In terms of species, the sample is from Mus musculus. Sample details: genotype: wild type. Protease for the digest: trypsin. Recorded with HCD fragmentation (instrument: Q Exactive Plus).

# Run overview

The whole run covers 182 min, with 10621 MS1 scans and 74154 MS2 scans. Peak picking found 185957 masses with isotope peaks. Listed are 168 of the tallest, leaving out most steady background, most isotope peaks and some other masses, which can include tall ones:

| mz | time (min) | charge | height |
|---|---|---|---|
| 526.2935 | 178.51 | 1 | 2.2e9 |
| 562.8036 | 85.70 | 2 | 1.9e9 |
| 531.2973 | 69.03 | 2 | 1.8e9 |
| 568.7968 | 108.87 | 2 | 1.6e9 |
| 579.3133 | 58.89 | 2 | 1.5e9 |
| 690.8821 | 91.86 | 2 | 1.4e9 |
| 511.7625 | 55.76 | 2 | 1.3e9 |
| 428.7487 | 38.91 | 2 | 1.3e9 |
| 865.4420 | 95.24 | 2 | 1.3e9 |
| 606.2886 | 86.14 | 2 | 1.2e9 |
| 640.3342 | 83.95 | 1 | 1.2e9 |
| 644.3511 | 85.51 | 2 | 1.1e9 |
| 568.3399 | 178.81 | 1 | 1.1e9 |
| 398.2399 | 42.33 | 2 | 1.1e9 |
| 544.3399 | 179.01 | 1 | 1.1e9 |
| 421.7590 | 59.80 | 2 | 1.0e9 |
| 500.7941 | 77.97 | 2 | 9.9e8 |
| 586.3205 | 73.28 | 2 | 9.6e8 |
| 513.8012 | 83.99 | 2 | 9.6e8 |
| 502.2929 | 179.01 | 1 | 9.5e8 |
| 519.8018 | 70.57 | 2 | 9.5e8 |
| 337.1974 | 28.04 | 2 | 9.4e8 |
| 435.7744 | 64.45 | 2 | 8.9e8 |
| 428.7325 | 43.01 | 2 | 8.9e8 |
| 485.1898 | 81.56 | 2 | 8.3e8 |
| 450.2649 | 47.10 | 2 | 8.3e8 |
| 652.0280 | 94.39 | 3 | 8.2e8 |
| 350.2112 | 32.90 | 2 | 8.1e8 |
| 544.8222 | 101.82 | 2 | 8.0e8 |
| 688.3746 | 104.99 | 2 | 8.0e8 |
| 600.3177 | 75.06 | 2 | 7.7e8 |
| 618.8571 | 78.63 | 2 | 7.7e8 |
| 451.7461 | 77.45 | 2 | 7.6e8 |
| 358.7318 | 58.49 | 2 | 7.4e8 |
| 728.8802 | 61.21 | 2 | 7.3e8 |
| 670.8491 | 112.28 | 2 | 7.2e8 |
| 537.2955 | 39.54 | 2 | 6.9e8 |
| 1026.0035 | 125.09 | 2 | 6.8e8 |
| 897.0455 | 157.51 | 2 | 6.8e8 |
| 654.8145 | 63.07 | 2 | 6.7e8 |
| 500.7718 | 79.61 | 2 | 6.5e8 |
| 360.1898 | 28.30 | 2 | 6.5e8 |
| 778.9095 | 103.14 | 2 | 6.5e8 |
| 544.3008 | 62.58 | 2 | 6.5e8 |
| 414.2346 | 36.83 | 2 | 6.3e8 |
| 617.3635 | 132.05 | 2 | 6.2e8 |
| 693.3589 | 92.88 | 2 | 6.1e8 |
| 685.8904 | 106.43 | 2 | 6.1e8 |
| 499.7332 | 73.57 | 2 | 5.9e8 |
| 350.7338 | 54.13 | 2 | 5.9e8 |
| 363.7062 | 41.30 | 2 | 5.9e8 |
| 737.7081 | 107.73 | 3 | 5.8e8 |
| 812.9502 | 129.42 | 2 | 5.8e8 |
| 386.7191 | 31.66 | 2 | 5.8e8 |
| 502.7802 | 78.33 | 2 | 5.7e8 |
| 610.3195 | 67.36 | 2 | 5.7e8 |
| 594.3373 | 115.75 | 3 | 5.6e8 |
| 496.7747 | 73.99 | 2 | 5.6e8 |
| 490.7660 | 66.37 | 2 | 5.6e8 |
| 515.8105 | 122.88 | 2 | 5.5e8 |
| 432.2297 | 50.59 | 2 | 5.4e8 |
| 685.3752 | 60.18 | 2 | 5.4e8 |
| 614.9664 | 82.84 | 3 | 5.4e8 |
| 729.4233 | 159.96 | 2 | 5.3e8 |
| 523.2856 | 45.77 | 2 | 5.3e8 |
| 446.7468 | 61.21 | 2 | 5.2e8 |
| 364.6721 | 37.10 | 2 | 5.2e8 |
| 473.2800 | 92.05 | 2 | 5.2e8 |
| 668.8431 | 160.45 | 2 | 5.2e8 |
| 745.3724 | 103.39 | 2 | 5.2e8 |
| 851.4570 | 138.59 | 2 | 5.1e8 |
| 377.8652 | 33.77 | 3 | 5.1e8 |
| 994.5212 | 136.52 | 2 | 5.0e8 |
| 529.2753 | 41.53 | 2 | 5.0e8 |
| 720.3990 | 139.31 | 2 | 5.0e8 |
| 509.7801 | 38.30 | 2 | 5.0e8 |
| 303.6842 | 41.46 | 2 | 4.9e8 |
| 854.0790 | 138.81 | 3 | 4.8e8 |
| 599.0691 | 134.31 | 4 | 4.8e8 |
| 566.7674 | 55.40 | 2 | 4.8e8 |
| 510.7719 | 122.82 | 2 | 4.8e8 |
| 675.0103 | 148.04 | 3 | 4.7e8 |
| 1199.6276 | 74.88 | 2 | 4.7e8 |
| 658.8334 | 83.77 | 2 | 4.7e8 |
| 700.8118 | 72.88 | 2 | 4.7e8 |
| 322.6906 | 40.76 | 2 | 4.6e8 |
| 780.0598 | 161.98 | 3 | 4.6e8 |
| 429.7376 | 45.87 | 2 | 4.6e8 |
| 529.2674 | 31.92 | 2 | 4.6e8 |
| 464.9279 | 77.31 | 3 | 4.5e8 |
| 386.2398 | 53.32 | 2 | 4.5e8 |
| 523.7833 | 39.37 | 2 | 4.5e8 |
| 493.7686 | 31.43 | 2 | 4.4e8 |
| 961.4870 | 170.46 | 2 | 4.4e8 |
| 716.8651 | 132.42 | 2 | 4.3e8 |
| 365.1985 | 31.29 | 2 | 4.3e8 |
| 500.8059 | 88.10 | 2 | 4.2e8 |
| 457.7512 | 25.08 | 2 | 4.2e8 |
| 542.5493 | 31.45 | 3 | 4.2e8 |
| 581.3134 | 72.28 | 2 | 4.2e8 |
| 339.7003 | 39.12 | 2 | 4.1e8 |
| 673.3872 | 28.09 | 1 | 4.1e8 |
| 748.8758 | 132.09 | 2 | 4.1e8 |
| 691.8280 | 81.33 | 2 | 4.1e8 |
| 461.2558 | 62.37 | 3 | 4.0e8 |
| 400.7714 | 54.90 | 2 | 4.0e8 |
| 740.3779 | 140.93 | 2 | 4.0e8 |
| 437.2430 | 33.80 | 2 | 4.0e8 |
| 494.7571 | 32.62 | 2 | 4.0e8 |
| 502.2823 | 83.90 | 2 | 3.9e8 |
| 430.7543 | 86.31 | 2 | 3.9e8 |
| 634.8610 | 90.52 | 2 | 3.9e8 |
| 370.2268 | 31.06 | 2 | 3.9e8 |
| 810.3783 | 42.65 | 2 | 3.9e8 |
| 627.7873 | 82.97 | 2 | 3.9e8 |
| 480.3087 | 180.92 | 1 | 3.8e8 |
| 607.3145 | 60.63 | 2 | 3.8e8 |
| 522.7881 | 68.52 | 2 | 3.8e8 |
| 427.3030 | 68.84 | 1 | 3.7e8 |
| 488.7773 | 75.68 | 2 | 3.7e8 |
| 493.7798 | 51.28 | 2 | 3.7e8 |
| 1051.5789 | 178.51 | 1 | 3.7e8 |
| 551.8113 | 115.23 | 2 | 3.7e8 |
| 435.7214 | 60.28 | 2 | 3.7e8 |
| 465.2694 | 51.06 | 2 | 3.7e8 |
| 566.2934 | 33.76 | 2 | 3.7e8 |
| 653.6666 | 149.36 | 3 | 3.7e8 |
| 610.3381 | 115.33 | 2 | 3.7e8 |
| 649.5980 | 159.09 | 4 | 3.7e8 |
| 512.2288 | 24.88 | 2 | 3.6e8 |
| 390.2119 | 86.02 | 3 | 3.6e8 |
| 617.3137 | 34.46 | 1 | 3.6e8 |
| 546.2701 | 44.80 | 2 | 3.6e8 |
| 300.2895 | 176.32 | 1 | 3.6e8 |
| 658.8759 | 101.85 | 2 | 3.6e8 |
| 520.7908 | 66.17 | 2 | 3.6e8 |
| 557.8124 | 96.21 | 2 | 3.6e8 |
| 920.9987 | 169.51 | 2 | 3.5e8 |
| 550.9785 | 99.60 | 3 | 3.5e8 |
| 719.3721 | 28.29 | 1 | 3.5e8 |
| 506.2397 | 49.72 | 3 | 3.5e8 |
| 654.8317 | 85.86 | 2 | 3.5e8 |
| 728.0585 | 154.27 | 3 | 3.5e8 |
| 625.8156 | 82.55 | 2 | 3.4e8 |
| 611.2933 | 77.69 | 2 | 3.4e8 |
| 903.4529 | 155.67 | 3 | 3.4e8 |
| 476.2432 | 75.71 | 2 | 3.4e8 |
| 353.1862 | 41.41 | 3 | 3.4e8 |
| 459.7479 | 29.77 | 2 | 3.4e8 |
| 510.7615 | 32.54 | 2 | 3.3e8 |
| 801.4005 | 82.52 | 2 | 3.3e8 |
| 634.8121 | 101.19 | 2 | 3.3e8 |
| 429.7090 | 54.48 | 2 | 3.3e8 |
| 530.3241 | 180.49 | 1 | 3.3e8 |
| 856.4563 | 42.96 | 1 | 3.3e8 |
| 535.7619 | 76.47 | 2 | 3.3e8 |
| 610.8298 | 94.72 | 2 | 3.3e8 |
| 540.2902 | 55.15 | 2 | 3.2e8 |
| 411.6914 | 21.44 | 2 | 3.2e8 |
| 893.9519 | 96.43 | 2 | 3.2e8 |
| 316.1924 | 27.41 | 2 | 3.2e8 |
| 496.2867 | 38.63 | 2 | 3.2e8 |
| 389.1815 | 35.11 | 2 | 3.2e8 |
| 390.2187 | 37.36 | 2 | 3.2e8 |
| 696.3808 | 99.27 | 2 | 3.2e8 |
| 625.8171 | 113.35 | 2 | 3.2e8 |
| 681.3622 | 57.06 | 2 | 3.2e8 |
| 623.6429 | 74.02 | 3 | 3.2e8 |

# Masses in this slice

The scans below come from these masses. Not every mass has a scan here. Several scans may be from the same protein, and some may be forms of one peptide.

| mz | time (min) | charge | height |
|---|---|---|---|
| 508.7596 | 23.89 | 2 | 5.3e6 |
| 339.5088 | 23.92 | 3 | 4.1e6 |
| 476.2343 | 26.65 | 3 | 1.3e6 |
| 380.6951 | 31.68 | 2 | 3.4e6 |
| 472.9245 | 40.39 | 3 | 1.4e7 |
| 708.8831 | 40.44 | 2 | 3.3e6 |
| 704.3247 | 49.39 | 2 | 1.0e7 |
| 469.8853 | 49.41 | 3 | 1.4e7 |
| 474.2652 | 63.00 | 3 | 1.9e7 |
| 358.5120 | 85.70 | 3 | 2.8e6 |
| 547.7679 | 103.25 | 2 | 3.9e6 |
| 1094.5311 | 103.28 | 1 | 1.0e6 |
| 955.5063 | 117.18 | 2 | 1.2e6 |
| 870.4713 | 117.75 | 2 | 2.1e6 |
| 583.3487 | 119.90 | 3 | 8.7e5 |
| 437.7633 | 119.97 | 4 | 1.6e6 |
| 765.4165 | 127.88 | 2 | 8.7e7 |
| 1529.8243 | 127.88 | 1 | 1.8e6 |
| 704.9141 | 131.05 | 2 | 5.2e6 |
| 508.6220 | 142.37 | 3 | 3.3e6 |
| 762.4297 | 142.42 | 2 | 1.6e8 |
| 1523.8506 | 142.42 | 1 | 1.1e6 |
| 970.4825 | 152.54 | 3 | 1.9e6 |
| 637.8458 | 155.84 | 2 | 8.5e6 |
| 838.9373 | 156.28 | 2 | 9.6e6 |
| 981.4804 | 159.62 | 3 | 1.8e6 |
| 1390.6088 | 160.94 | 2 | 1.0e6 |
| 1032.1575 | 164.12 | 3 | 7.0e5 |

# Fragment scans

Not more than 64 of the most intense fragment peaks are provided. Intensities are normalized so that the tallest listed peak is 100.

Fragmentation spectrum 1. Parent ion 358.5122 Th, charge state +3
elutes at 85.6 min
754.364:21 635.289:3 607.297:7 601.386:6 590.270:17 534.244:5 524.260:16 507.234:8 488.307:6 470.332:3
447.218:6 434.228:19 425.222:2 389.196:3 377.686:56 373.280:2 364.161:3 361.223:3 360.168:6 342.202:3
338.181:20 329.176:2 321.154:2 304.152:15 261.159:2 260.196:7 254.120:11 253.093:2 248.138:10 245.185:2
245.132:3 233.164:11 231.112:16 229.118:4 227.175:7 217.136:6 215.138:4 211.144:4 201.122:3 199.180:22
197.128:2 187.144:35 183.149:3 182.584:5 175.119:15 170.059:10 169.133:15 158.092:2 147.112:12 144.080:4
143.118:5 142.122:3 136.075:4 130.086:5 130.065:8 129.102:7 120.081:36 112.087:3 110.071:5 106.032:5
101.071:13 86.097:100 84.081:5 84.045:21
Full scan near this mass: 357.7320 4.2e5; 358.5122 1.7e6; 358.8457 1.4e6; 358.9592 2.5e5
Likeliest peptide: HSISMPVM(+15.99)R (long shot); HSISM(+15.99)PVMR (long shot)
From: Tumor protein D54 (Tpd52l2, Q9CYZ2), if the peptide is right
Annotation under the best match:
m/z 86.10: imm(L/I)
m/z 110.07: imm(H)
m/z 112.09: imm(R-NH3)
m/z 158.09: y1-NH3
m/z 175.12: y1
m/z 338.18: b3
m/z 360.17: y6-NH3++
m/z 425.22: b4
m/z 635.29: b6-H2O

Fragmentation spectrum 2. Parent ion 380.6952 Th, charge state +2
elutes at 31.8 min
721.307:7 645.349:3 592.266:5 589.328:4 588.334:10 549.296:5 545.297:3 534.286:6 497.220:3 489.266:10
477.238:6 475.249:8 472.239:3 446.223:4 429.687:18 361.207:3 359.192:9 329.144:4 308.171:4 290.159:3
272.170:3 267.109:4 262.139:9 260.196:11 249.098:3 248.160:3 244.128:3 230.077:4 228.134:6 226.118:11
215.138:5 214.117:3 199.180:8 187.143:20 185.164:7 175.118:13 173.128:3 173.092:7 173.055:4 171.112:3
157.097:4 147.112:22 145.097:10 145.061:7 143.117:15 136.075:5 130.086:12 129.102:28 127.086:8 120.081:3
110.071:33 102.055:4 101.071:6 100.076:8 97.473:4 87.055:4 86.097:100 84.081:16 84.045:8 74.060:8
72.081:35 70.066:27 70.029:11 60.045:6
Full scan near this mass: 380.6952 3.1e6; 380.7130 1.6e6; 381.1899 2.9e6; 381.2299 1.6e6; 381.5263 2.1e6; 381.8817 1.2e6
Likeliest peptide: N(+0.98)GVNDIK (very likely)
From: cAMP-dependent protein kinase catalytic subunit alpha (Prkaca, P05132)
Annotation:
m/z 72.08: imm(V)
m/z 84.08: imm(K-NH3)
m/z 86.10: imm(L/I)
m/z 87.06: imm(N)
m/z 129.10: y1-H2O
m/z 130.09: y1-NH3
m/z 145.06: a2
m/z 147.11: y1
m/z 173.06: b2
m/z 244.13: a3
m/z 260.20: y2
m/z 329.14: int VND
m/z 472.24: y4-NH3
m/z 489.27: y4
m/z 588.33: y5
m/z 645.35: y6

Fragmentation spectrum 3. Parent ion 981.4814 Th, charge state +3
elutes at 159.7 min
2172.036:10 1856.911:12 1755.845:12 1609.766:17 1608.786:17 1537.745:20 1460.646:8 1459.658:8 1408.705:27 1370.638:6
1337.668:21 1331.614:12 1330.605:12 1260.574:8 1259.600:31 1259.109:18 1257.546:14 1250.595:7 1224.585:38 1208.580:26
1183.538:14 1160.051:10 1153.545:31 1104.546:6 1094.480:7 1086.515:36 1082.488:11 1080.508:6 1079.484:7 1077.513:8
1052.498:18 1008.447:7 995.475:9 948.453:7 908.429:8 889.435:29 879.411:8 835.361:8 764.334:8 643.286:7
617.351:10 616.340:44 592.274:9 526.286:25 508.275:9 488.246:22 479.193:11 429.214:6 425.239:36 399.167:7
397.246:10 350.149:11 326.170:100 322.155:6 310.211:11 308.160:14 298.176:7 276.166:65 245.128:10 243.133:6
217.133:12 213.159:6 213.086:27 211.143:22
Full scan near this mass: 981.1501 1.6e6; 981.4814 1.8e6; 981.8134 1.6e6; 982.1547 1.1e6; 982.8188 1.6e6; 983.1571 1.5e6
Likeliest peptide: DPLVTPFPSMTFAEALATYGTDKPDTR via the M+1 peak (near certain)
From: Aspartate--tRNA ligase, mitochondrial (Dars2, Q8BIP0)
Annotation:
m/z 211.14: int PL
m/z 213.09: b2
m/z 213.16: int LV
m/z 217.13: int PF-CO
m/z 245.13: int PF
m/z 276.17: y2
m/z 298.18: a3
m/z 308.16: b3-H2O
m/z 310.21: int PLV
m/z 326.17: b3
m/z 397.25: a4
m/z 425.24: b4
m/z 429.21: int PFPS
m/z 488.25: y4
m/z 508.28: b5-H2O
m/z 526.29: b5
m/z 616.34: y5
m/z 889.44: y8
m/z 1052.50: y9
m/z 1077.51: y20-H2O++
m/z 1086.52: y20++
m/z 1153.55: y10
m/z 1160.05: y21++
m/z 1208.58: y22++
m/z 1224.59: y11
m/z 1250.60: y23-NH3++
m/z 1259.11: y23++
m/z 1259.60: y23++ M+1
m/z 1337.67: y12
m/z 1408.71: y13
m/z 1537.75: y14
m/z 1608.79: y15
m/z 1755.85: y16
m/z 1856.91: y17
m/z 2172.04: y20

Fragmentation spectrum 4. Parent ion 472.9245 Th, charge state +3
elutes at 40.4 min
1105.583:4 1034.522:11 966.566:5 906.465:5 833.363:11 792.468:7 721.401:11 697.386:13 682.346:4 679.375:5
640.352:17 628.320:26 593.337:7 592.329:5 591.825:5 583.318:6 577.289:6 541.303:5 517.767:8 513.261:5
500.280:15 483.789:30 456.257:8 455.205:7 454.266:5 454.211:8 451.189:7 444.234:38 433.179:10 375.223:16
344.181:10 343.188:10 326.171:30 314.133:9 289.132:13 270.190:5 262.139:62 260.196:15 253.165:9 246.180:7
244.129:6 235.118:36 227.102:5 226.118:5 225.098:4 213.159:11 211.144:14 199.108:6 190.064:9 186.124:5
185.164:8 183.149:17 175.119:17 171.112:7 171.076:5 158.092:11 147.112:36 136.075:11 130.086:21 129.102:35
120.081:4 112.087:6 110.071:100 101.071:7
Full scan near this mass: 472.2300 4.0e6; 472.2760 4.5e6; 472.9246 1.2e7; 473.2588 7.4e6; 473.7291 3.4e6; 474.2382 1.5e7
Likeliest peptide: HPTDIRPPEQVK (near certain)
From: Neurofilament heavy polypeptide (Nefh, P19246)
Annotation:
m/z 101.07: imm(Q)
m/z 110.07: imm(H)
m/z 112.09: imm(R-NH3)
m/z 129.10: y1-H2O
m/z 130.09: y1-NH3
m/z 147.11: y1
m/z 235.12: b2
m/z 246.18: y2
m/z 314.13: int PTD
m/z 433.18: b4-H2O
m/z 451.19: b4
m/z 483.79: y8++
m/z 513.26: b9-H2O++
m/z 541.30: y9++
m/z 577.29: b10-H2O++
m/z 583.32: int PTDIR
m/z 591.83: y10++
m/z 592.33: y10++ M+1
m/z 640.35: y11++
m/z 679.38: y6-H2O
m/z 697.39: y6
m/z 966.57: y8

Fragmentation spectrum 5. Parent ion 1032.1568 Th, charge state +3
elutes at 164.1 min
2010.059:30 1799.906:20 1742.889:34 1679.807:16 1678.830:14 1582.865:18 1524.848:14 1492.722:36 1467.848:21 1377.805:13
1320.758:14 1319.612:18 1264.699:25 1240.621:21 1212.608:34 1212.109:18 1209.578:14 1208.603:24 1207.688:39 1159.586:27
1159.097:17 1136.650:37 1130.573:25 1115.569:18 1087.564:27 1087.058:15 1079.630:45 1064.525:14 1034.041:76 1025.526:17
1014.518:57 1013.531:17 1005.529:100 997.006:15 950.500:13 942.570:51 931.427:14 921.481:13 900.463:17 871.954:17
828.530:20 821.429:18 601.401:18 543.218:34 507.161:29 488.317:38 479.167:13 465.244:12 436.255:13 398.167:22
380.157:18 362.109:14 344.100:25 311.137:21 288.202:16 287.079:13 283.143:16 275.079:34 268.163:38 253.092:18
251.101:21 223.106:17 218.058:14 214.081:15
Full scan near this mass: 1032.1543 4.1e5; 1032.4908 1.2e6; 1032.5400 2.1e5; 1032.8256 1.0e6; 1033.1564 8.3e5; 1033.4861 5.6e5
Likeliest peptide: no peptide assigned

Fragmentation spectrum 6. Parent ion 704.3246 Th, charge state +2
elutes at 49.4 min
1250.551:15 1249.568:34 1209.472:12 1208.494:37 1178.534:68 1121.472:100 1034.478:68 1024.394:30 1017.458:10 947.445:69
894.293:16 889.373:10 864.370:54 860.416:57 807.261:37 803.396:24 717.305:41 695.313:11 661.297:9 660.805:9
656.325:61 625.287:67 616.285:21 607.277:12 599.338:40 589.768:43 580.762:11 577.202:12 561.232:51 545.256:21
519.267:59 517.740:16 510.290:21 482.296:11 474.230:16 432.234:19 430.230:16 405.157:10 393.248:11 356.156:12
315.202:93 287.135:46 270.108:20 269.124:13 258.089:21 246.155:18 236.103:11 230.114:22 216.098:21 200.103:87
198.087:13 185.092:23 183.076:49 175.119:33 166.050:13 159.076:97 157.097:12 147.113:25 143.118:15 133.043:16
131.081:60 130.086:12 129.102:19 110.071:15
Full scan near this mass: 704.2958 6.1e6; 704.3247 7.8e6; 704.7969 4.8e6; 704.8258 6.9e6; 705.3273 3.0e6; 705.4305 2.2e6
Likeliest peptide: SAAGSSSGFHSWAR (near certain)
From: Neurofilament heavy polypeptide (Nefh, P19246)
Annotation:
m/z 110.07: imm(H)
m/z 131.08: a2
m/z 159.08: b2
m/z 175.12: y1
m/z 198.09: int AGS-H2O
m/z 216.10: int AGS
m/z 230.11: b3
m/z 246.16: y2
m/z 269.12: b4-H2O
m/z 287.14: b4
m/z 356.16: b5-H2O
m/z 432.23: y3
m/z 474.23: y8++
m/z 517.74: y9++
m/z 519.27: y4
m/z 580.76: y11-H2O++
m/z 589.77: y11++
m/z 616.29: y12-H2O++
m/z 625.29: y12++
m/z 656.33: y5
m/z 660.81: y13++
m/z 695.31: precursor-H2O++
m/z 803.40: y6
m/z 860.42: y7
m/z 889.37: b10
m/z 947.45: y8
m/z 1017.46: y9-NH3
m/z 1034.48: y9
m/z 1178.53: y11
m/z 1249.57: y12
Likely interfering peptide: AQSPC(+57.02)FGDDDPAK, 2+, precursor 704.30. Ions: y1 147.11, b2 200.10, y3 315.20, y4 430.23, y5 545.26, y7 717.31, y8 864.37, y11 1208.49

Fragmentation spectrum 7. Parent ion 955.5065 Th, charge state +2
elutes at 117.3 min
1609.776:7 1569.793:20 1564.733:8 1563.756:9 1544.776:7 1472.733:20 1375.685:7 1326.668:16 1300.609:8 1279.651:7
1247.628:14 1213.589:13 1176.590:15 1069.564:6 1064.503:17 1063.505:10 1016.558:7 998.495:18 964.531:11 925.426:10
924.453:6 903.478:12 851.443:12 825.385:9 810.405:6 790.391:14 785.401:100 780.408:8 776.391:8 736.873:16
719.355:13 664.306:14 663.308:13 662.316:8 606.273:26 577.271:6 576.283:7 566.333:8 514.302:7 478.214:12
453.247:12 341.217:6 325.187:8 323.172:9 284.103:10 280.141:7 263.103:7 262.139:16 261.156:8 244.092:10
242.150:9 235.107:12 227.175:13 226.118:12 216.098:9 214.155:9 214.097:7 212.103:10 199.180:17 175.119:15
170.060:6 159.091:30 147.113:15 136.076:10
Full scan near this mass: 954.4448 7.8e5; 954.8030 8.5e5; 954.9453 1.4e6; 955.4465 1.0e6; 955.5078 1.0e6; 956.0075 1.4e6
Likeliest peptide: IINPPQAC(+57.02)ILAIGASEDK (near certain)
From: Dihydrolipoyllysine-residue acetyltransferase component of pyruvate dehydrogenase complex, mitochondrial (Dlat, Q8BMF4)
Annotation:
m/z 147.11: y1
m/z 199.18: a2
m/z 212.10: int NP
m/z 216.10: int GAS
m/z 226.12: int PQ
m/z 227.18: b2
m/z 242.15: int AIG
m/z 262.14: y2
m/z 323.17: int PPQ
m/z 325.19: int INP
m/z 341.22: b3
m/z 478.21: y4
m/z 606.27: y6
m/z 719.36: y7
m/z 736.87: y14++
m/z 776.39: y15-H2O++
m/z 785.40: y15++
m/z 790.39: y8
m/z 903.48: y9
m/z 1016.56: y10
m/z 1176.59: y11
m/z 1247.63: y12
m/z 1375.69: y13
m/z 1472.73: y14
m/z 1569.79: y15

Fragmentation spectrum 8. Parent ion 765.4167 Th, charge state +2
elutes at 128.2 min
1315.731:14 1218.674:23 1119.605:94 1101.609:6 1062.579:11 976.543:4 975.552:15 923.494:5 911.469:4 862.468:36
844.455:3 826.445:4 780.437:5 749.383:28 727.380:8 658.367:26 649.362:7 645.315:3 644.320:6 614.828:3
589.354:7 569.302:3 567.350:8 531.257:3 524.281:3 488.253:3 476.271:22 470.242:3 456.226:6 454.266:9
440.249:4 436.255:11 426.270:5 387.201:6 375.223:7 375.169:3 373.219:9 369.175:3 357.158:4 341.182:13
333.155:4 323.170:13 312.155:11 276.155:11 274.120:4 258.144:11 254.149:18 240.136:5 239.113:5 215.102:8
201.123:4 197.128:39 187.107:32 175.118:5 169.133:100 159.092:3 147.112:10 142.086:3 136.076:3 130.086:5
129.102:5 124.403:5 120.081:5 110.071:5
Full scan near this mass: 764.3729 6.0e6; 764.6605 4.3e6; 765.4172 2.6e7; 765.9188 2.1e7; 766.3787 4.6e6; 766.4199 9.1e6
Likeliest peptide: DVPVGSIIC(+57.02)ITVEK (near certain)
From: Dihydrolipoyllysine-residue acetyltransferase component of pyruvate dehydrogenase complex, mitochondrial (Dlat, Q8BMF4)
Annotation:
m/z 129.10: y1-H2O
m/z 130.09: y1-NH3
m/z 147.11: y1
m/z 169.13: int VP-CO
m/z 187.11: a2
m/z 197.13: int VP
m/z 201.12: int SI
m/z 215.10: b2
m/z 254.15: int PVG
m/z 258.14: y2-H2O
m/z 274.12: int IC(+57.02)
m/z 276.16: y2
m/z 312.16: b3
m/z 341.18: int PVGS
m/z 357.16: int C(+57.02)IT-H2O
m/z 375.17: int C(+57.02)IT
m/z 375.22: y3
m/z 454.27: int PVGSI
m/z 476.27: y4
m/z 488.25: int IC(+57.02)IT
m/z 567.35: int PVGSII
m/z 589.35: y5
m/z 649.36: y12-H2O++
m/z 658.37: y12++
m/z 749.38: y6
m/z 844.46: y7-H2O
m/z 862.47: y7
m/z 975.55: y8
m/z 1062.58: y9
m/z 1119.61: y10
m/z 1218.67: y11
m/z 1315.73: y12

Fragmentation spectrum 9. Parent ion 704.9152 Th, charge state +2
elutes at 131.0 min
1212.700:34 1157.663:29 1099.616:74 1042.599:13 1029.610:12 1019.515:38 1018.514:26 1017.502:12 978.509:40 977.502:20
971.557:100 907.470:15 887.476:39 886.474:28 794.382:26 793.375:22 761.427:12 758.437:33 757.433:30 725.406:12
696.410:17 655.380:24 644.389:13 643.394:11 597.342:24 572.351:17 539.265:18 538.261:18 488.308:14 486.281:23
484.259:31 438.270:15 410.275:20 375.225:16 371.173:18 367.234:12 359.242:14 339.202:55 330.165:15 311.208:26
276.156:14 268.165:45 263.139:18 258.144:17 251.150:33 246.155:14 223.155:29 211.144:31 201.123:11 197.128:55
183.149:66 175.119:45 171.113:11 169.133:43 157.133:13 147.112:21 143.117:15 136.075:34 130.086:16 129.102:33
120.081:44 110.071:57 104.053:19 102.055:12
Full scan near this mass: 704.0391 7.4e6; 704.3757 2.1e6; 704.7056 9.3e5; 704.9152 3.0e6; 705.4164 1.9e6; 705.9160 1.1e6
Likeliest peptide: VPLGAPLC(+57.02)IIVEK (near certain)
From: Dihydrolipoyllysine-residue acetyltransferase component of pyruvate dehydrogenase complex, mitochondrial (Dlat, Q8BMF4)
Annotation:
m/z 102.06: imm(E)
m/z 129.10: y1-H2O
m/z 130.09: y1-NH3
m/z 147.11: y1
m/z 169.13: a2
m/z 197.13: b2
m/z 258.14: y2-H2O
m/z 268.17: int PLG
m/z 276.16: y2
m/z 339.20: int PLGA
m/z 367.23: b4
m/z 371.17: int PLC(+57.02)
m/z 375.23: y3
m/z 410.28: a5
m/z 438.27: b5
m/z 484.26: int PLC(+57.02)I
m/z 486.28: y8++
m/z 488.31: y4
m/z 597.34: int PLC(+57.02)II
m/z 655.38: y12++
m/z 696.41: int PLC(+57.02)IIV
m/z 761.43: y6
m/z 971.56: y8
m/z 1042.60: y9
m/z 1099.62: y10
m/z 1212.70: y11

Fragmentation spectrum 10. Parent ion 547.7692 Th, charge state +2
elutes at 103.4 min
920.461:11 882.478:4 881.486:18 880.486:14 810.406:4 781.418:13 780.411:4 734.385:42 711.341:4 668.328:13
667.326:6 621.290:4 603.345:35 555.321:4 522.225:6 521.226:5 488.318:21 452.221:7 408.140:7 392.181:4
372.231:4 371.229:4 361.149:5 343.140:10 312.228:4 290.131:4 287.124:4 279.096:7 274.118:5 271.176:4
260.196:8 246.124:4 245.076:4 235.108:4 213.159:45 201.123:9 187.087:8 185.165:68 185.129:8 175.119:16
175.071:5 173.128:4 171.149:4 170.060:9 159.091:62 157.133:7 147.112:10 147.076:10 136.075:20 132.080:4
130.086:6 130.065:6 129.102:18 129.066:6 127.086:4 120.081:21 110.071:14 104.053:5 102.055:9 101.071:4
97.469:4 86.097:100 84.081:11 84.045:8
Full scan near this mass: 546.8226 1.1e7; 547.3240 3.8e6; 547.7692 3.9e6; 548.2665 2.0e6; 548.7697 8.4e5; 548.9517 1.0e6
Likeliest peptide: SSWMDTVIR (near certain)
From: Dihydrolipoyllysine-residue acetyltransferase component of pyruvate dehydrogenase complex, mitochondrial (Dlat, Q8BMF4)
Annotation:
m/z 86.10: imm(L/I)
m/z 104.05: imm(M)
m/z 147.08: a2
m/z 159.09: imm(W)
m/z 173.13: int TV-CO
m/z 175.07: b2
m/z 175.12: y1
m/z 185.17: int VI-CO
m/z 201.12: int TV
m/z 213.16: int VI
m/z 246.12: int SW-CO
m/z 271.18: y2-NH3
m/z 274.12: int SW
m/z 343.14: b3-H2O
m/z 361.15: b3
m/z 452.22: y7-NH3++
m/z 488.32: y4
m/z 603.35: y5
m/z 734.39: y6
m/z 920.46: y7

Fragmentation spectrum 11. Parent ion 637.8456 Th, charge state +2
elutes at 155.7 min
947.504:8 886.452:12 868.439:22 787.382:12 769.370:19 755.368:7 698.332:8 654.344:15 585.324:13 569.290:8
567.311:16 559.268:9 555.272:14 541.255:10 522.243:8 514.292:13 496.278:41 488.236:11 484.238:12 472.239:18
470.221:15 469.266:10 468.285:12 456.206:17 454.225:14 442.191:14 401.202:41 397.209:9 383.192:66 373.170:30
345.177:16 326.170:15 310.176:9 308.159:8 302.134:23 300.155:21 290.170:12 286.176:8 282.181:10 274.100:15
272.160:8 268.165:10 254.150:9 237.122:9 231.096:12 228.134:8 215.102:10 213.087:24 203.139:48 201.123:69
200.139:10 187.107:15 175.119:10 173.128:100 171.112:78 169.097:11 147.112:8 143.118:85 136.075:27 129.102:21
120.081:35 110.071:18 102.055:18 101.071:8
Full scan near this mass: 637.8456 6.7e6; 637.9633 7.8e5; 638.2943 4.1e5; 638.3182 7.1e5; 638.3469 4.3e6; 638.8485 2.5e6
Likeliest peptide: GLETIASDVVSLA (near certain)
From: Dihydrolipoyllysine-residue acetyltransferase component of pyruvate dehydrogenase complex, mitochondrial (Dlat, Q8BMF4)
Annotation:
m/z 102.06: imm(E)
m/z 143.12: a2
m/z 169.10: int VS-H2O
m/z 171.11: b2
m/z 173.13: int SL-CO
m/z 187.11: int VS
m/z 201.12: int SL
m/z 203.14: y2
m/z 213.09: int ET-H2O
m/z 215.10: int DV
m/z 231.10: int ET
m/z 268.17: int TIA-H2O
m/z 272.16: a3
m/z 274.10: int ASD
m/z 286.18: int TIA
m/z 290.17: y3
m/z 300.16: b3
m/z 302.13: int SDV
m/z 373.17: int ASDV
m/z 383.19: b4-H2O
m/z 401.20: b4
m/z 496.28: b5-H2O
m/z 567.31: b6-H2O
m/z 585.32: b6
m/z 654.34: b7-H2O
m/z 769.37: b8-H2O
m/z 787.38: b8
m/z 868.44: b9-H2O
m/z 886.45: b9

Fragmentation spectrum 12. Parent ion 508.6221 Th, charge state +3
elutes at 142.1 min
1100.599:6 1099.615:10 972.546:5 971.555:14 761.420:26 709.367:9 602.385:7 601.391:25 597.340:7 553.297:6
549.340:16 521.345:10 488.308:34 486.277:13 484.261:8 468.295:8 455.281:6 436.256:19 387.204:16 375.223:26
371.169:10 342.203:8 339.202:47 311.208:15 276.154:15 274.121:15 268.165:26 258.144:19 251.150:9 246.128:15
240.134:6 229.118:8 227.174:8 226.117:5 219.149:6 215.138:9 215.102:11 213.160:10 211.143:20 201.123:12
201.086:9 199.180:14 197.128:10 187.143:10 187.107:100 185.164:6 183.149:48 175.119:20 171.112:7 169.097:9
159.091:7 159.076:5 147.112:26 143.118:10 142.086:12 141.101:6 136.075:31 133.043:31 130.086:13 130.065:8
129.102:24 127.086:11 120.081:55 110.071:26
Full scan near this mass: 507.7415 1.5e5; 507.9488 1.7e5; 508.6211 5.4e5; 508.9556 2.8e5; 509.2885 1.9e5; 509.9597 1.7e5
Against scan 9, this peptide measures about 115.03 Da heavier. Shared peaks include that scan's y1, y2, y3, y4, y6, y8 and y10. Moved by the same mass: that scan's b5 to 553.30 (b6 here).
Likeliest peptide: DVPLGAPLC(+57.02)IIVEK (near certain)
From: Dihydrolipoyllysine-residue acetyltransferase component of pyruvate dehydrogenase complex, mitochondrial (Dlat, Q8BMF4)
Annotation:
m/z 129.10: y1-H2O
m/z 130.09: y1-NH3
m/z 133.04: imm(C(cam))
m/z 147.11: y1
m/z 187.11: a2
m/z 215.10: b2
m/z 226.12: int GAP
m/z 258.14: y2-H2O
m/z 268.17: int PLG
m/z 276.15: y2
m/z 339.20: int PLGA
m/z 342.20: int IVE
m/z 375.22: y3
m/z 387.20: int LC(+57.02)I
m/z 436.26: int PLGAP
m/z 484.26: int PLC(+57.02)I
m/z 486.28: int C(+57.02)IIV
m/z 488.31: y4
m/z 549.34: int PLGAPL
m/z 553.30: b6
m/z 597.34: int PLC(+57.02)II
m/z 601.39: y5
m/z 761.42: y6
m/z 971.56: y8
m/z 1099.62: y10

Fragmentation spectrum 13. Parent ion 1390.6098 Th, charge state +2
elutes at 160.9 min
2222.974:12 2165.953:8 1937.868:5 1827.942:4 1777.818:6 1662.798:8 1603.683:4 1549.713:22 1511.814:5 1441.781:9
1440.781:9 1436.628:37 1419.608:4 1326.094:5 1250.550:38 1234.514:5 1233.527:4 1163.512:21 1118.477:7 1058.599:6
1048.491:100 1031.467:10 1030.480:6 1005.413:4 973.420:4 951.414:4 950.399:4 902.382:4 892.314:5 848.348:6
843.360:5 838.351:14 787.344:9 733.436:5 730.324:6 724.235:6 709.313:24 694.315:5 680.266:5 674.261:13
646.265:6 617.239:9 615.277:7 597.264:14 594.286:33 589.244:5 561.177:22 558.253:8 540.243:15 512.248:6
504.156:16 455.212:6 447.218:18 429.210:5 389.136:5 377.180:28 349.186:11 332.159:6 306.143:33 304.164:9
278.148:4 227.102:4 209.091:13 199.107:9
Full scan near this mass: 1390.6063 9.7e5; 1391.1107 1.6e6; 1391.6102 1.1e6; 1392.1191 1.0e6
Likeliest peptide: EPPAYGPMC(+57.02)DILWSDPLEDFGNEK (near certain)
From: Protein phosphatase 3 catalytic subunit alpha (Ppp3ca, P63328)
Annotation:
m/z 199.11: a2
m/z 209.09: b2-H2O
m/z 227.10: b2
m/z 306.14: b3-H2O
m/z 332.16: int PAY
m/z 377.18: b4-H2O
m/z 429.21: y4-H2O
m/z 447.22: y4
m/z 455.21: int DPLE
m/z 504.16: int PMC(+57.02)D
m/z 540.24: b5-H2O
m/z 558.25: b5
m/z 594.29: y5
m/z 597.26: b6-H2O
m/z 615.28: b6
m/z 617.24: int PMC(+57.02)DI
m/z 694.32: b7-H2O
m/z 709.31: y6
m/z 730.32: int PMC(+57.02)DIL
m/z 838.35: y7
m/z 843.36: b8
m/z 1030.48: y9-H2O
m/z 1031.47: y9-NH3
m/z 1048.49: y9
m/z 1163.51: y10
m/z 1233.53: y11-NH3
m/z 1250.55: y11
m/z 1326.09: y23++
m/z 1419.61: y12-NH3
m/z 1436.63: y12
m/z 1549.71: y13
m/z 1662.80: y14
m/z 1777.82: y15
m/z 1937.87: y16
m/z 2165.95: y18
m/z 2222.97: y19

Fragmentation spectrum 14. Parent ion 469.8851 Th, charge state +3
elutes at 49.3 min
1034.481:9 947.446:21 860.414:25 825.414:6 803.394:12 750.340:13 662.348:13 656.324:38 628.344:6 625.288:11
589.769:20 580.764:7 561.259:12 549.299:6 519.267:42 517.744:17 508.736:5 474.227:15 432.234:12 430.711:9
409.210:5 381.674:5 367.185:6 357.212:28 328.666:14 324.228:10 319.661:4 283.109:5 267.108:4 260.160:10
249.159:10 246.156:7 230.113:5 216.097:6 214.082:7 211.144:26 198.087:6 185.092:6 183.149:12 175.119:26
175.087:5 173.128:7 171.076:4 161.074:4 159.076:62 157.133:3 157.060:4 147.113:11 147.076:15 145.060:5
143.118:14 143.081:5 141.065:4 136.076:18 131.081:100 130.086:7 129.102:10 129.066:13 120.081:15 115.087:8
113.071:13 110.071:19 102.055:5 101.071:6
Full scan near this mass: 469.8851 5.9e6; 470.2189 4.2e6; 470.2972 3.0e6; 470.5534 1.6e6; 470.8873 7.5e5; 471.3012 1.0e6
Same neutral mass as scan 6, in a different charge state and at about the same time. Shared peaks include that scan's y6, y7, y8, y8++, y9, y9++, y11++ and y12++.
Likeliest peptide: SAAGSSSGFHSWAR (near certain)
From: Neurofilament heavy polypeptide (Nefh, P19246)
Annotation:
m/z 101.07: int AG-CO
m/z 110.07: imm(H)
m/z 115.09: int AA-CO
m/z 120.08: imm(F)
m/z 129.07: int AG
m/z 131.08: a2
m/z 141.07: b2-H2O
m/z 143.08: int AA
m/z 145.06: int GS
m/z 159.08: b2
m/z 175.12: y1
m/z 198.09: int AGS-H2O
m/z 216.10: int AGS
m/z 230.11: b3
m/z 246.16: y2
m/z 319.66: y5-H2O++
m/z 328.67: y5++
m/z 430.71: y7++
m/z 432.23: y3
m/z 474.23: y8++
m/z 508.74: y9-H2O++
m/z 517.74: y9++
m/z 519.27: y4
m/z 561.26: y10++
m/z 580.76: y11-H2O++
m/z 589.77: y11++
m/z 625.29: y12++
m/z 656.32: y5
m/z 803.39: y6
m/z 860.41: y7
m/z 947.45: y8
m/z 1034.48: y9

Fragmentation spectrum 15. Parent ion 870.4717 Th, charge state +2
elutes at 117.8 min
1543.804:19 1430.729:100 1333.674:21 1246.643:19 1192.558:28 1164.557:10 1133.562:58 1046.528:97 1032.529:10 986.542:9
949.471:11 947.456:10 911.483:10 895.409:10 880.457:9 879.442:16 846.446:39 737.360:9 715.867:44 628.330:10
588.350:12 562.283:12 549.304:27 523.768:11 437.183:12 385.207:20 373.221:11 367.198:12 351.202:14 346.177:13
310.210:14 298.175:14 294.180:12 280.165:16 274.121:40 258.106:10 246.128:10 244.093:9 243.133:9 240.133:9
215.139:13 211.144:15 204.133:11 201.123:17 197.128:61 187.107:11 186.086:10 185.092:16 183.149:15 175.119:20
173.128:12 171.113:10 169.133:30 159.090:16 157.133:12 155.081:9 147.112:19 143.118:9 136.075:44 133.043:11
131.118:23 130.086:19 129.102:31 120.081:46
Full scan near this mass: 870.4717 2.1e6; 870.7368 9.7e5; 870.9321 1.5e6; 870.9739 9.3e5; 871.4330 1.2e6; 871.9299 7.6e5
Likeliest peptide: VPLPSLSPTMQ(+0.98)AGTIAR (very likely)
From: Dihydrolipoyllysine-residue acetyltransferase component of pyruvate dehydrogenase complex, mitochondrial (Dlat, Q8BMF4)
Annotation:
m/z 169.13: a2
m/z 175.12: y1
m/z 197.13: b2
m/z 258.11: int Q(+0.98)AG
m/z 280.17: int LPS-H2O
m/z 298.18: int LPS
m/z 310.21: b3
m/z 385.21: int PSLS
m/z 523.77: y10++
m/z 588.35: y6
m/z 715.87: y14++
m/z 949.47: y9
m/z 1046.53: y10
m/z 1133.56: y11
m/z 1246.64: y12
m/z 1333.67: y13
m/z 1430.73: y14
m/z 1543.80: y15

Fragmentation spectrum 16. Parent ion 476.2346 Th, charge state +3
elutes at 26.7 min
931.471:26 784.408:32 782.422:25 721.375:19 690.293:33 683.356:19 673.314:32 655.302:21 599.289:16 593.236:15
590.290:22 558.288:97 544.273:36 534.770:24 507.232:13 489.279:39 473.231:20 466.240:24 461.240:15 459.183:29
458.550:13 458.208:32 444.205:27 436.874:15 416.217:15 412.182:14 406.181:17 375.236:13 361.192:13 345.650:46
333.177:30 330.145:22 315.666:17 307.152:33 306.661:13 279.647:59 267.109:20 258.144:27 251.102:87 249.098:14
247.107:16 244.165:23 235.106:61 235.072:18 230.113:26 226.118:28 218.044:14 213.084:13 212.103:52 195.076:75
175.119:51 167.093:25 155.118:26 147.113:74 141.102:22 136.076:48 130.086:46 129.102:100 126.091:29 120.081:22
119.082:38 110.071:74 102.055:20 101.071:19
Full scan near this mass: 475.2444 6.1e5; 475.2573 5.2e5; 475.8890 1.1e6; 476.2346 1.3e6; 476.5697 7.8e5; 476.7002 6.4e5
Likeliest peptide: TQEHFTH(+57.02)NTVR (very likely)
From: Protein phosphatase 3 catalytic subunit alpha (Ppp3ca, P63328)
Annotation:
m/z 101.07: imm(Q)
m/z 102.06: imm(E)
m/z 110.07: imm(H)
m/z 120.08: imm(F)
m/z 175.12: y1
m/z 212.10: b2-H2O
m/z 213.08: b2-NH3
m/z 230.11: b2
m/z 333.18: y5-H2O++
m/z 375.24: y3
m/z 466.24: y7++
m/z 489.28: y4
m/z 534.77: y8++
m/z 590.29: y9-H2O++
m/z 599.29: y9++
m/z 683.36: y5
m/z 784.41: y6
m/z 931.47: y7

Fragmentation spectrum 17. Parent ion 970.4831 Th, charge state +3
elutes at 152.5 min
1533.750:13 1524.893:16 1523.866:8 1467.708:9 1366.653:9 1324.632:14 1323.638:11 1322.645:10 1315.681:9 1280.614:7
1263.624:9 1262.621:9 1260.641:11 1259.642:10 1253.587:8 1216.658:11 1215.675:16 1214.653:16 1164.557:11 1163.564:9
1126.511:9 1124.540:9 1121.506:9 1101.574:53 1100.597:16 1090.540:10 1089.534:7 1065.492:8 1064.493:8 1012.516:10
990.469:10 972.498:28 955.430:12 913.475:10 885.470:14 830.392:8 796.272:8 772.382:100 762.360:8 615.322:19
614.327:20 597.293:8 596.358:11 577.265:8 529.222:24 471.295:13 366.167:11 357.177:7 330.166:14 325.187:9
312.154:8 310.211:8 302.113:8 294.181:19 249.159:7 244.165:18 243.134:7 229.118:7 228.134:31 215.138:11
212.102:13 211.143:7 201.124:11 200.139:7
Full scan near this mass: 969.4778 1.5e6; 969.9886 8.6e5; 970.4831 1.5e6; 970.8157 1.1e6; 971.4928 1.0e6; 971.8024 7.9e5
Likeliest peptide: LNLSNFEDSTLSTATTLESIPSSAGEPK (very likely)
From: Synaptotagmin-7 (Syt7, A0A498WGM0)
Annotation:
m/z 200.14: a2
m/z 228.13: b2
m/z 244.17: y2
m/z 312.15: int LES-H2O
m/z 330.17: int LES
m/z 529.22: int PSSAGE
m/z 772.38: y8
m/z 885.47: y9
m/z 972.50: y10
m/z 1121.51: b10
m/z 1315.68: y13

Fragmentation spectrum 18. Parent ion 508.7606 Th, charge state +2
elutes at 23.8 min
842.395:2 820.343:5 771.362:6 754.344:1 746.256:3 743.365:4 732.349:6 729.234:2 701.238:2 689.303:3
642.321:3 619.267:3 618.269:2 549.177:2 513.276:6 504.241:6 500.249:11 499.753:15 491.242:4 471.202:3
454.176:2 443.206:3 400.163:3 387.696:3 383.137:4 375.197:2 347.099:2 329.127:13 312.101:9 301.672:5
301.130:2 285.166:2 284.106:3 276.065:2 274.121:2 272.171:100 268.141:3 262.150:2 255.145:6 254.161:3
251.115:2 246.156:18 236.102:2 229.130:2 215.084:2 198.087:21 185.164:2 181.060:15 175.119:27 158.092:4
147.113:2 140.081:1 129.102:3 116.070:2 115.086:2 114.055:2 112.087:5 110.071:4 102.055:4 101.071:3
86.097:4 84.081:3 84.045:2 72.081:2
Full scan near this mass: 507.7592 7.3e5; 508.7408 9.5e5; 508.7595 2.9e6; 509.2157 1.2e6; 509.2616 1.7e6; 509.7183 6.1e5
Likeliest peptide: QRLDEEAR (near certain)
From: Neurofilament heavy polypeptide (Nefh, P19246)
Annotation:
m/z 84.05: imm(E-H2O)
m/z 86.10: imm(L/I)
m/z 101.07: a1
m/z 102.06: imm(E)
m/z 112.09: imm(R-NH3)
m/z 158.09: y1-NH3
m/z 175.12: y1
m/z 229.13: y2-NH3
m/z 246.16: y2
m/z 268.14: b2-NH3
m/z 285.17: b2
m/z 301.13: y5-H2O++
m/z 375.20: y3
m/z 499.75: precursor-H2O++
m/z 500.25: precursor-NH3++
m/z 504.24: y4
m/z 513.28: b4
m/z 619.27: y5
m/z 642.32: b5
m/z 732.35: y6
m/z 743.37: a6
m/z 771.36: b6
m/z 842.40: b7

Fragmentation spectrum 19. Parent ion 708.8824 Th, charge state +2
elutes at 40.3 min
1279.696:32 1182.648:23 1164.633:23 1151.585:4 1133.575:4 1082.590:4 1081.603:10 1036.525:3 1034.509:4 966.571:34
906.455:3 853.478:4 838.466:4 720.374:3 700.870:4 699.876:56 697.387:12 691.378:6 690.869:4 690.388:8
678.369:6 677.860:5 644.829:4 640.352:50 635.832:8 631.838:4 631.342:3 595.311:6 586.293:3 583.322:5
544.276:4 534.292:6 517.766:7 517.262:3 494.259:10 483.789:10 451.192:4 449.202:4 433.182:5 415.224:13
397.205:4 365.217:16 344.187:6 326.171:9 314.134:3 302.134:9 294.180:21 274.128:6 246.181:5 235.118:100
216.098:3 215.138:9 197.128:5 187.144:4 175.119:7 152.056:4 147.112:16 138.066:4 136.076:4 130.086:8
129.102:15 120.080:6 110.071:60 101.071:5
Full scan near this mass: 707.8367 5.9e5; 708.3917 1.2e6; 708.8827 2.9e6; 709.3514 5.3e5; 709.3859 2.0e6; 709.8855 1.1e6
Same neutral mass as scan 4, in a different charge state and at about the same time. Recurring here: scan 4's b2, b4, y1, y2, y6, y8, y8++ and y11++.
Likeliest peptide: HPTDIRPPEQVK (near certain)
From: Neurofilament heavy polypeptide (Nefh, P19246)
Annotation:
m/z 101.07: imm(Q)
m/z 110.07: imm(H)
m/z 129.10: y1-H2O
m/z 130.09: y1-NH3
m/z 147.11: y1
m/z 235.12: b2
m/z 246.18: y2
m/z 314.13: int PTD
m/z 433.18: b4-H2O
m/z 451.19: b4
m/z 483.79: y8++
m/z 583.32: int PTDIR
m/z 586.29: b10++
m/z 631.34: y11-H2O++
m/z 631.84: y11-NH3++
m/z 635.83: b11++
m/z 640.35: y11++
m/z 697.39: y6
m/z 699.88: precursor-H2O++
m/z 720.37: b6
m/z 966.57: y8
m/z 1081.60: y9
m/z 1164.63: y10-H2O
m/z 1182.65: y10
m/z 1279.70: y11

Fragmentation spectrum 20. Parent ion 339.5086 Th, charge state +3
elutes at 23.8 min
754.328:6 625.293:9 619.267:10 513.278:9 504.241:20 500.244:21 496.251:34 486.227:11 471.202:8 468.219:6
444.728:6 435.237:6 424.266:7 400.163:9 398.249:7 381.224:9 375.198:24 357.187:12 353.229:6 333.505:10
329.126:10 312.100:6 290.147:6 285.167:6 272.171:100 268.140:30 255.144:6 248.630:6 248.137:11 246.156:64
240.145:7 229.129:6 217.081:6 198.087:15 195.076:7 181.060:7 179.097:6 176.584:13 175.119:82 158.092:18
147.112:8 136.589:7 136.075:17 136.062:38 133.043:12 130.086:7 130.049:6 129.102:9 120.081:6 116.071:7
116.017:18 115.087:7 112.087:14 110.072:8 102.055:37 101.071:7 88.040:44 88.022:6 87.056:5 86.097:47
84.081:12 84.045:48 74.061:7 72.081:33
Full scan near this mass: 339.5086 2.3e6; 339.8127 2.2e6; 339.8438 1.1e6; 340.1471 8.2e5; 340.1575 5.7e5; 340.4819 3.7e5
Same neutral mass as scan 18, in a different charge state and at about the same time. The peaks in common include scan 18's b2, b4, y1, y2, y3, y4 and y5.
Likeliest peptide: QRLDEEAR (near certain)
From: Neurofilament heavy polypeptide (Nefh, P19246)
Annotation:
m/z 84.05: imm(E-H2O)
m/z 86.10: imm(L/I)
m/z 88.04: imm(D)
m/z 101.07: a1
m/z 102.06: imm(E)
m/z 112.09: imm(R-NH3)
m/z 158.09: y1-NH3
m/z 175.12: y1
m/z 179.10: y3-H2O++
m/z 229.13: y2-NH3
m/z 246.16: y2
m/z 248.14: b4-H2O++
m/z 248.63: b4-NH3++
m/z 268.14: b2-NH3
m/z 285.17: b2
m/z 333.51: precursor-H2O+++
m/z 357.19: y3-H2O
m/z 375.20: y3
m/z 381.22: b3-NH3
m/z 398.25: b3
m/z 444.73: y7++
m/z 486.23: y4-H2O
m/z 496.25: b4-NH3
m/z 504.24: y4
m/z 513.28: b4
m/z 619.27: y5
m/z 625.29: b5-NH3

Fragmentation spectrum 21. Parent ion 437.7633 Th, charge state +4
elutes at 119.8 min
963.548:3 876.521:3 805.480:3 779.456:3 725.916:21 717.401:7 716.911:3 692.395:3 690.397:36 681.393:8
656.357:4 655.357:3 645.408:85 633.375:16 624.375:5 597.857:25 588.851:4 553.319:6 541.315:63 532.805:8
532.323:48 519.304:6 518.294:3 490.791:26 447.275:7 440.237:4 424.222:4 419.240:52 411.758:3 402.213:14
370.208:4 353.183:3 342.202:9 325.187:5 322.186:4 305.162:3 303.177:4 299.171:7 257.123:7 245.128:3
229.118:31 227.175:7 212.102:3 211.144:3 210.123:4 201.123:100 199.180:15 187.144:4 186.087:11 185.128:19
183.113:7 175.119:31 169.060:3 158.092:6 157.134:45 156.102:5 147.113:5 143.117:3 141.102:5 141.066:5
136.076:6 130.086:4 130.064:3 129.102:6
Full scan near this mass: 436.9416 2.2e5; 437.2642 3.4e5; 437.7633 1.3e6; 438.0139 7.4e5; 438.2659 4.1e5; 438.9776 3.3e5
Likeliest peptide: ALLANALTSALRLHQR (near certain)
From: Transmembrane protein 33 (Tmem33, Q9CR67)
Annotation:
m/z 157.13: a2
m/z 158.09: y1-NH3
m/z 175.12: y1
m/z 185.13: b2
m/z 186.09: int AN
m/z 199.18: int LL-CO
m/z 227.18: int LL
m/z 257.12: int ANA
m/z 299.17: int LAN
m/z 303.18: y2
m/z 370.21: int LANA
m/z 411.76: y6++
m/z 440.24: y3
m/z 447.28: y7++
m/z 490.79: y8++
m/z 532.81: y9-NH3++
m/z 541.32: y9++
m/z 553.32: y4
m/z 588.85: y10-H2O++
m/z 597.86: y10++
m/z 624.38: y11-H2O++
m/z 633.38: y11++
m/z 681.39: y12-H2O++
m/z 690.40: y12++
m/z 692.40: y5-NH3
m/z 716.91: y13-H2O++
m/z 717.40: y13-NH3++
m/z 725.92: y13++
m/z 805.48: y6-NH3
m/z 876.52: y7-NH3
m/z 963.55: y8-NH3

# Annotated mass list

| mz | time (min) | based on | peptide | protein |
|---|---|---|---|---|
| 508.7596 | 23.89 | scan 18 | QRLDEEAR | Nefh |
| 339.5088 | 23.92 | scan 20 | QRLDEEAR | Nefh |
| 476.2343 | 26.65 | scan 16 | TQEHFTH(+57.02)NTVR | Ppp3ca |
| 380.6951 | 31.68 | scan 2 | N(+0.98)GVNDIK | Prkaca |
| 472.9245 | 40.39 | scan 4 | HPTDIRPPEQVK | Nefh |
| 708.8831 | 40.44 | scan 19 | HPTDIRPPEQVK | Nefh |
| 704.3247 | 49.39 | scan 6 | SAAGSSSGFHSWAR | Nefh |
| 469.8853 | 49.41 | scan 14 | SAAGSSSGFHSWAR | Nefh |
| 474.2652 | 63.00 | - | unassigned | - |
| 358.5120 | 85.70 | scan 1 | HSISMPVM(+15.99)R (only a guess) | Tpd52l2, if the peptide is right |
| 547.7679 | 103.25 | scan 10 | SSWMDTVIR | Dlat |
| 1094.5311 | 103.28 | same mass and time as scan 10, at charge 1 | SSWMDTVIR | Dlat |
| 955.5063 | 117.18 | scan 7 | IINPPQAC(+57.02)ILAIGASEDK | Dlat |
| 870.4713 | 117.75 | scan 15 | VPLPSLSPTMQ(+0.98)AGTIAR | Dlat |
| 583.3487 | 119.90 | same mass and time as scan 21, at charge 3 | ALLANALTSALRLHQR | Tmem33 |
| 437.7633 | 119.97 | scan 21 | ALLANALTSALRLHQR | Tmem33 |
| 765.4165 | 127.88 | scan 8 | DVPVGSIIC(+57.02)ITVEK | Dlat |
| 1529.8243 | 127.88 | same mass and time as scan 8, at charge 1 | DVPVGSIIC(+57.02)ITVEK | Dlat |
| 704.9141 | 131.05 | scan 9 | VPLGAPLC(+57.02)IIVEK | Dlat |
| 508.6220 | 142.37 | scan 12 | DVPLGAPLC(+57.02)IIVEK | Dlat |
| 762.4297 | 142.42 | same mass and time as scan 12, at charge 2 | DVPLGAPLC(+57.02)IIVEK | Dlat |
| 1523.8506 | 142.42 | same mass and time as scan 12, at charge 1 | DVPLGAPLC(+57.02)IIVEK | Dlat |
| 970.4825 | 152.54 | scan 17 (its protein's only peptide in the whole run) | LNLSNFEDSTLSTATTLESIPSSAGEPK | Syt7 (rests on one peptide) |
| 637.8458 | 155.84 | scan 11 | GLETIASDVVSLA | Dlat |
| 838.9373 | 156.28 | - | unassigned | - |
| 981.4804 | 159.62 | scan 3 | DPLVTPFPSMTFAEALATYGTDKPDTR via the M+1 peak | Dars2 |
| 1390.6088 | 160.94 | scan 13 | EPPAYGPMC(+57.02)DILWSDPLEDFGNEK | Ppp3ca |
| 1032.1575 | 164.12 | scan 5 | unassigned | - |

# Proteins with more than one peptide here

- Scans 4, 6, 14, 18, 19 and 20: 3 peptides of Neurofilament heavy polypeptide (Nefh, P19246). These scans cover residues 39-52, 181-188 and 847-858 of its 1090 residues.
- Scans 7, 8, 9, 10, 11, 12 and 15: 7 peptides of Dihydrolipoyllysine-residue acetyltransferase component of pyruvate dehydrogenase complex, mitochondrial (Dlat, Q8BMF4). These scans cover residues 93-109, 155-168, 282-295, 491-499, 528-540 and 574-591 of its 642 residues.
- Scans 13 and 16: 2 peptides of Protein phosphatase 3 catalytic subunit alpha (Ppp3ca, P63328). These scans cover residues 220-254 of its 521 residues.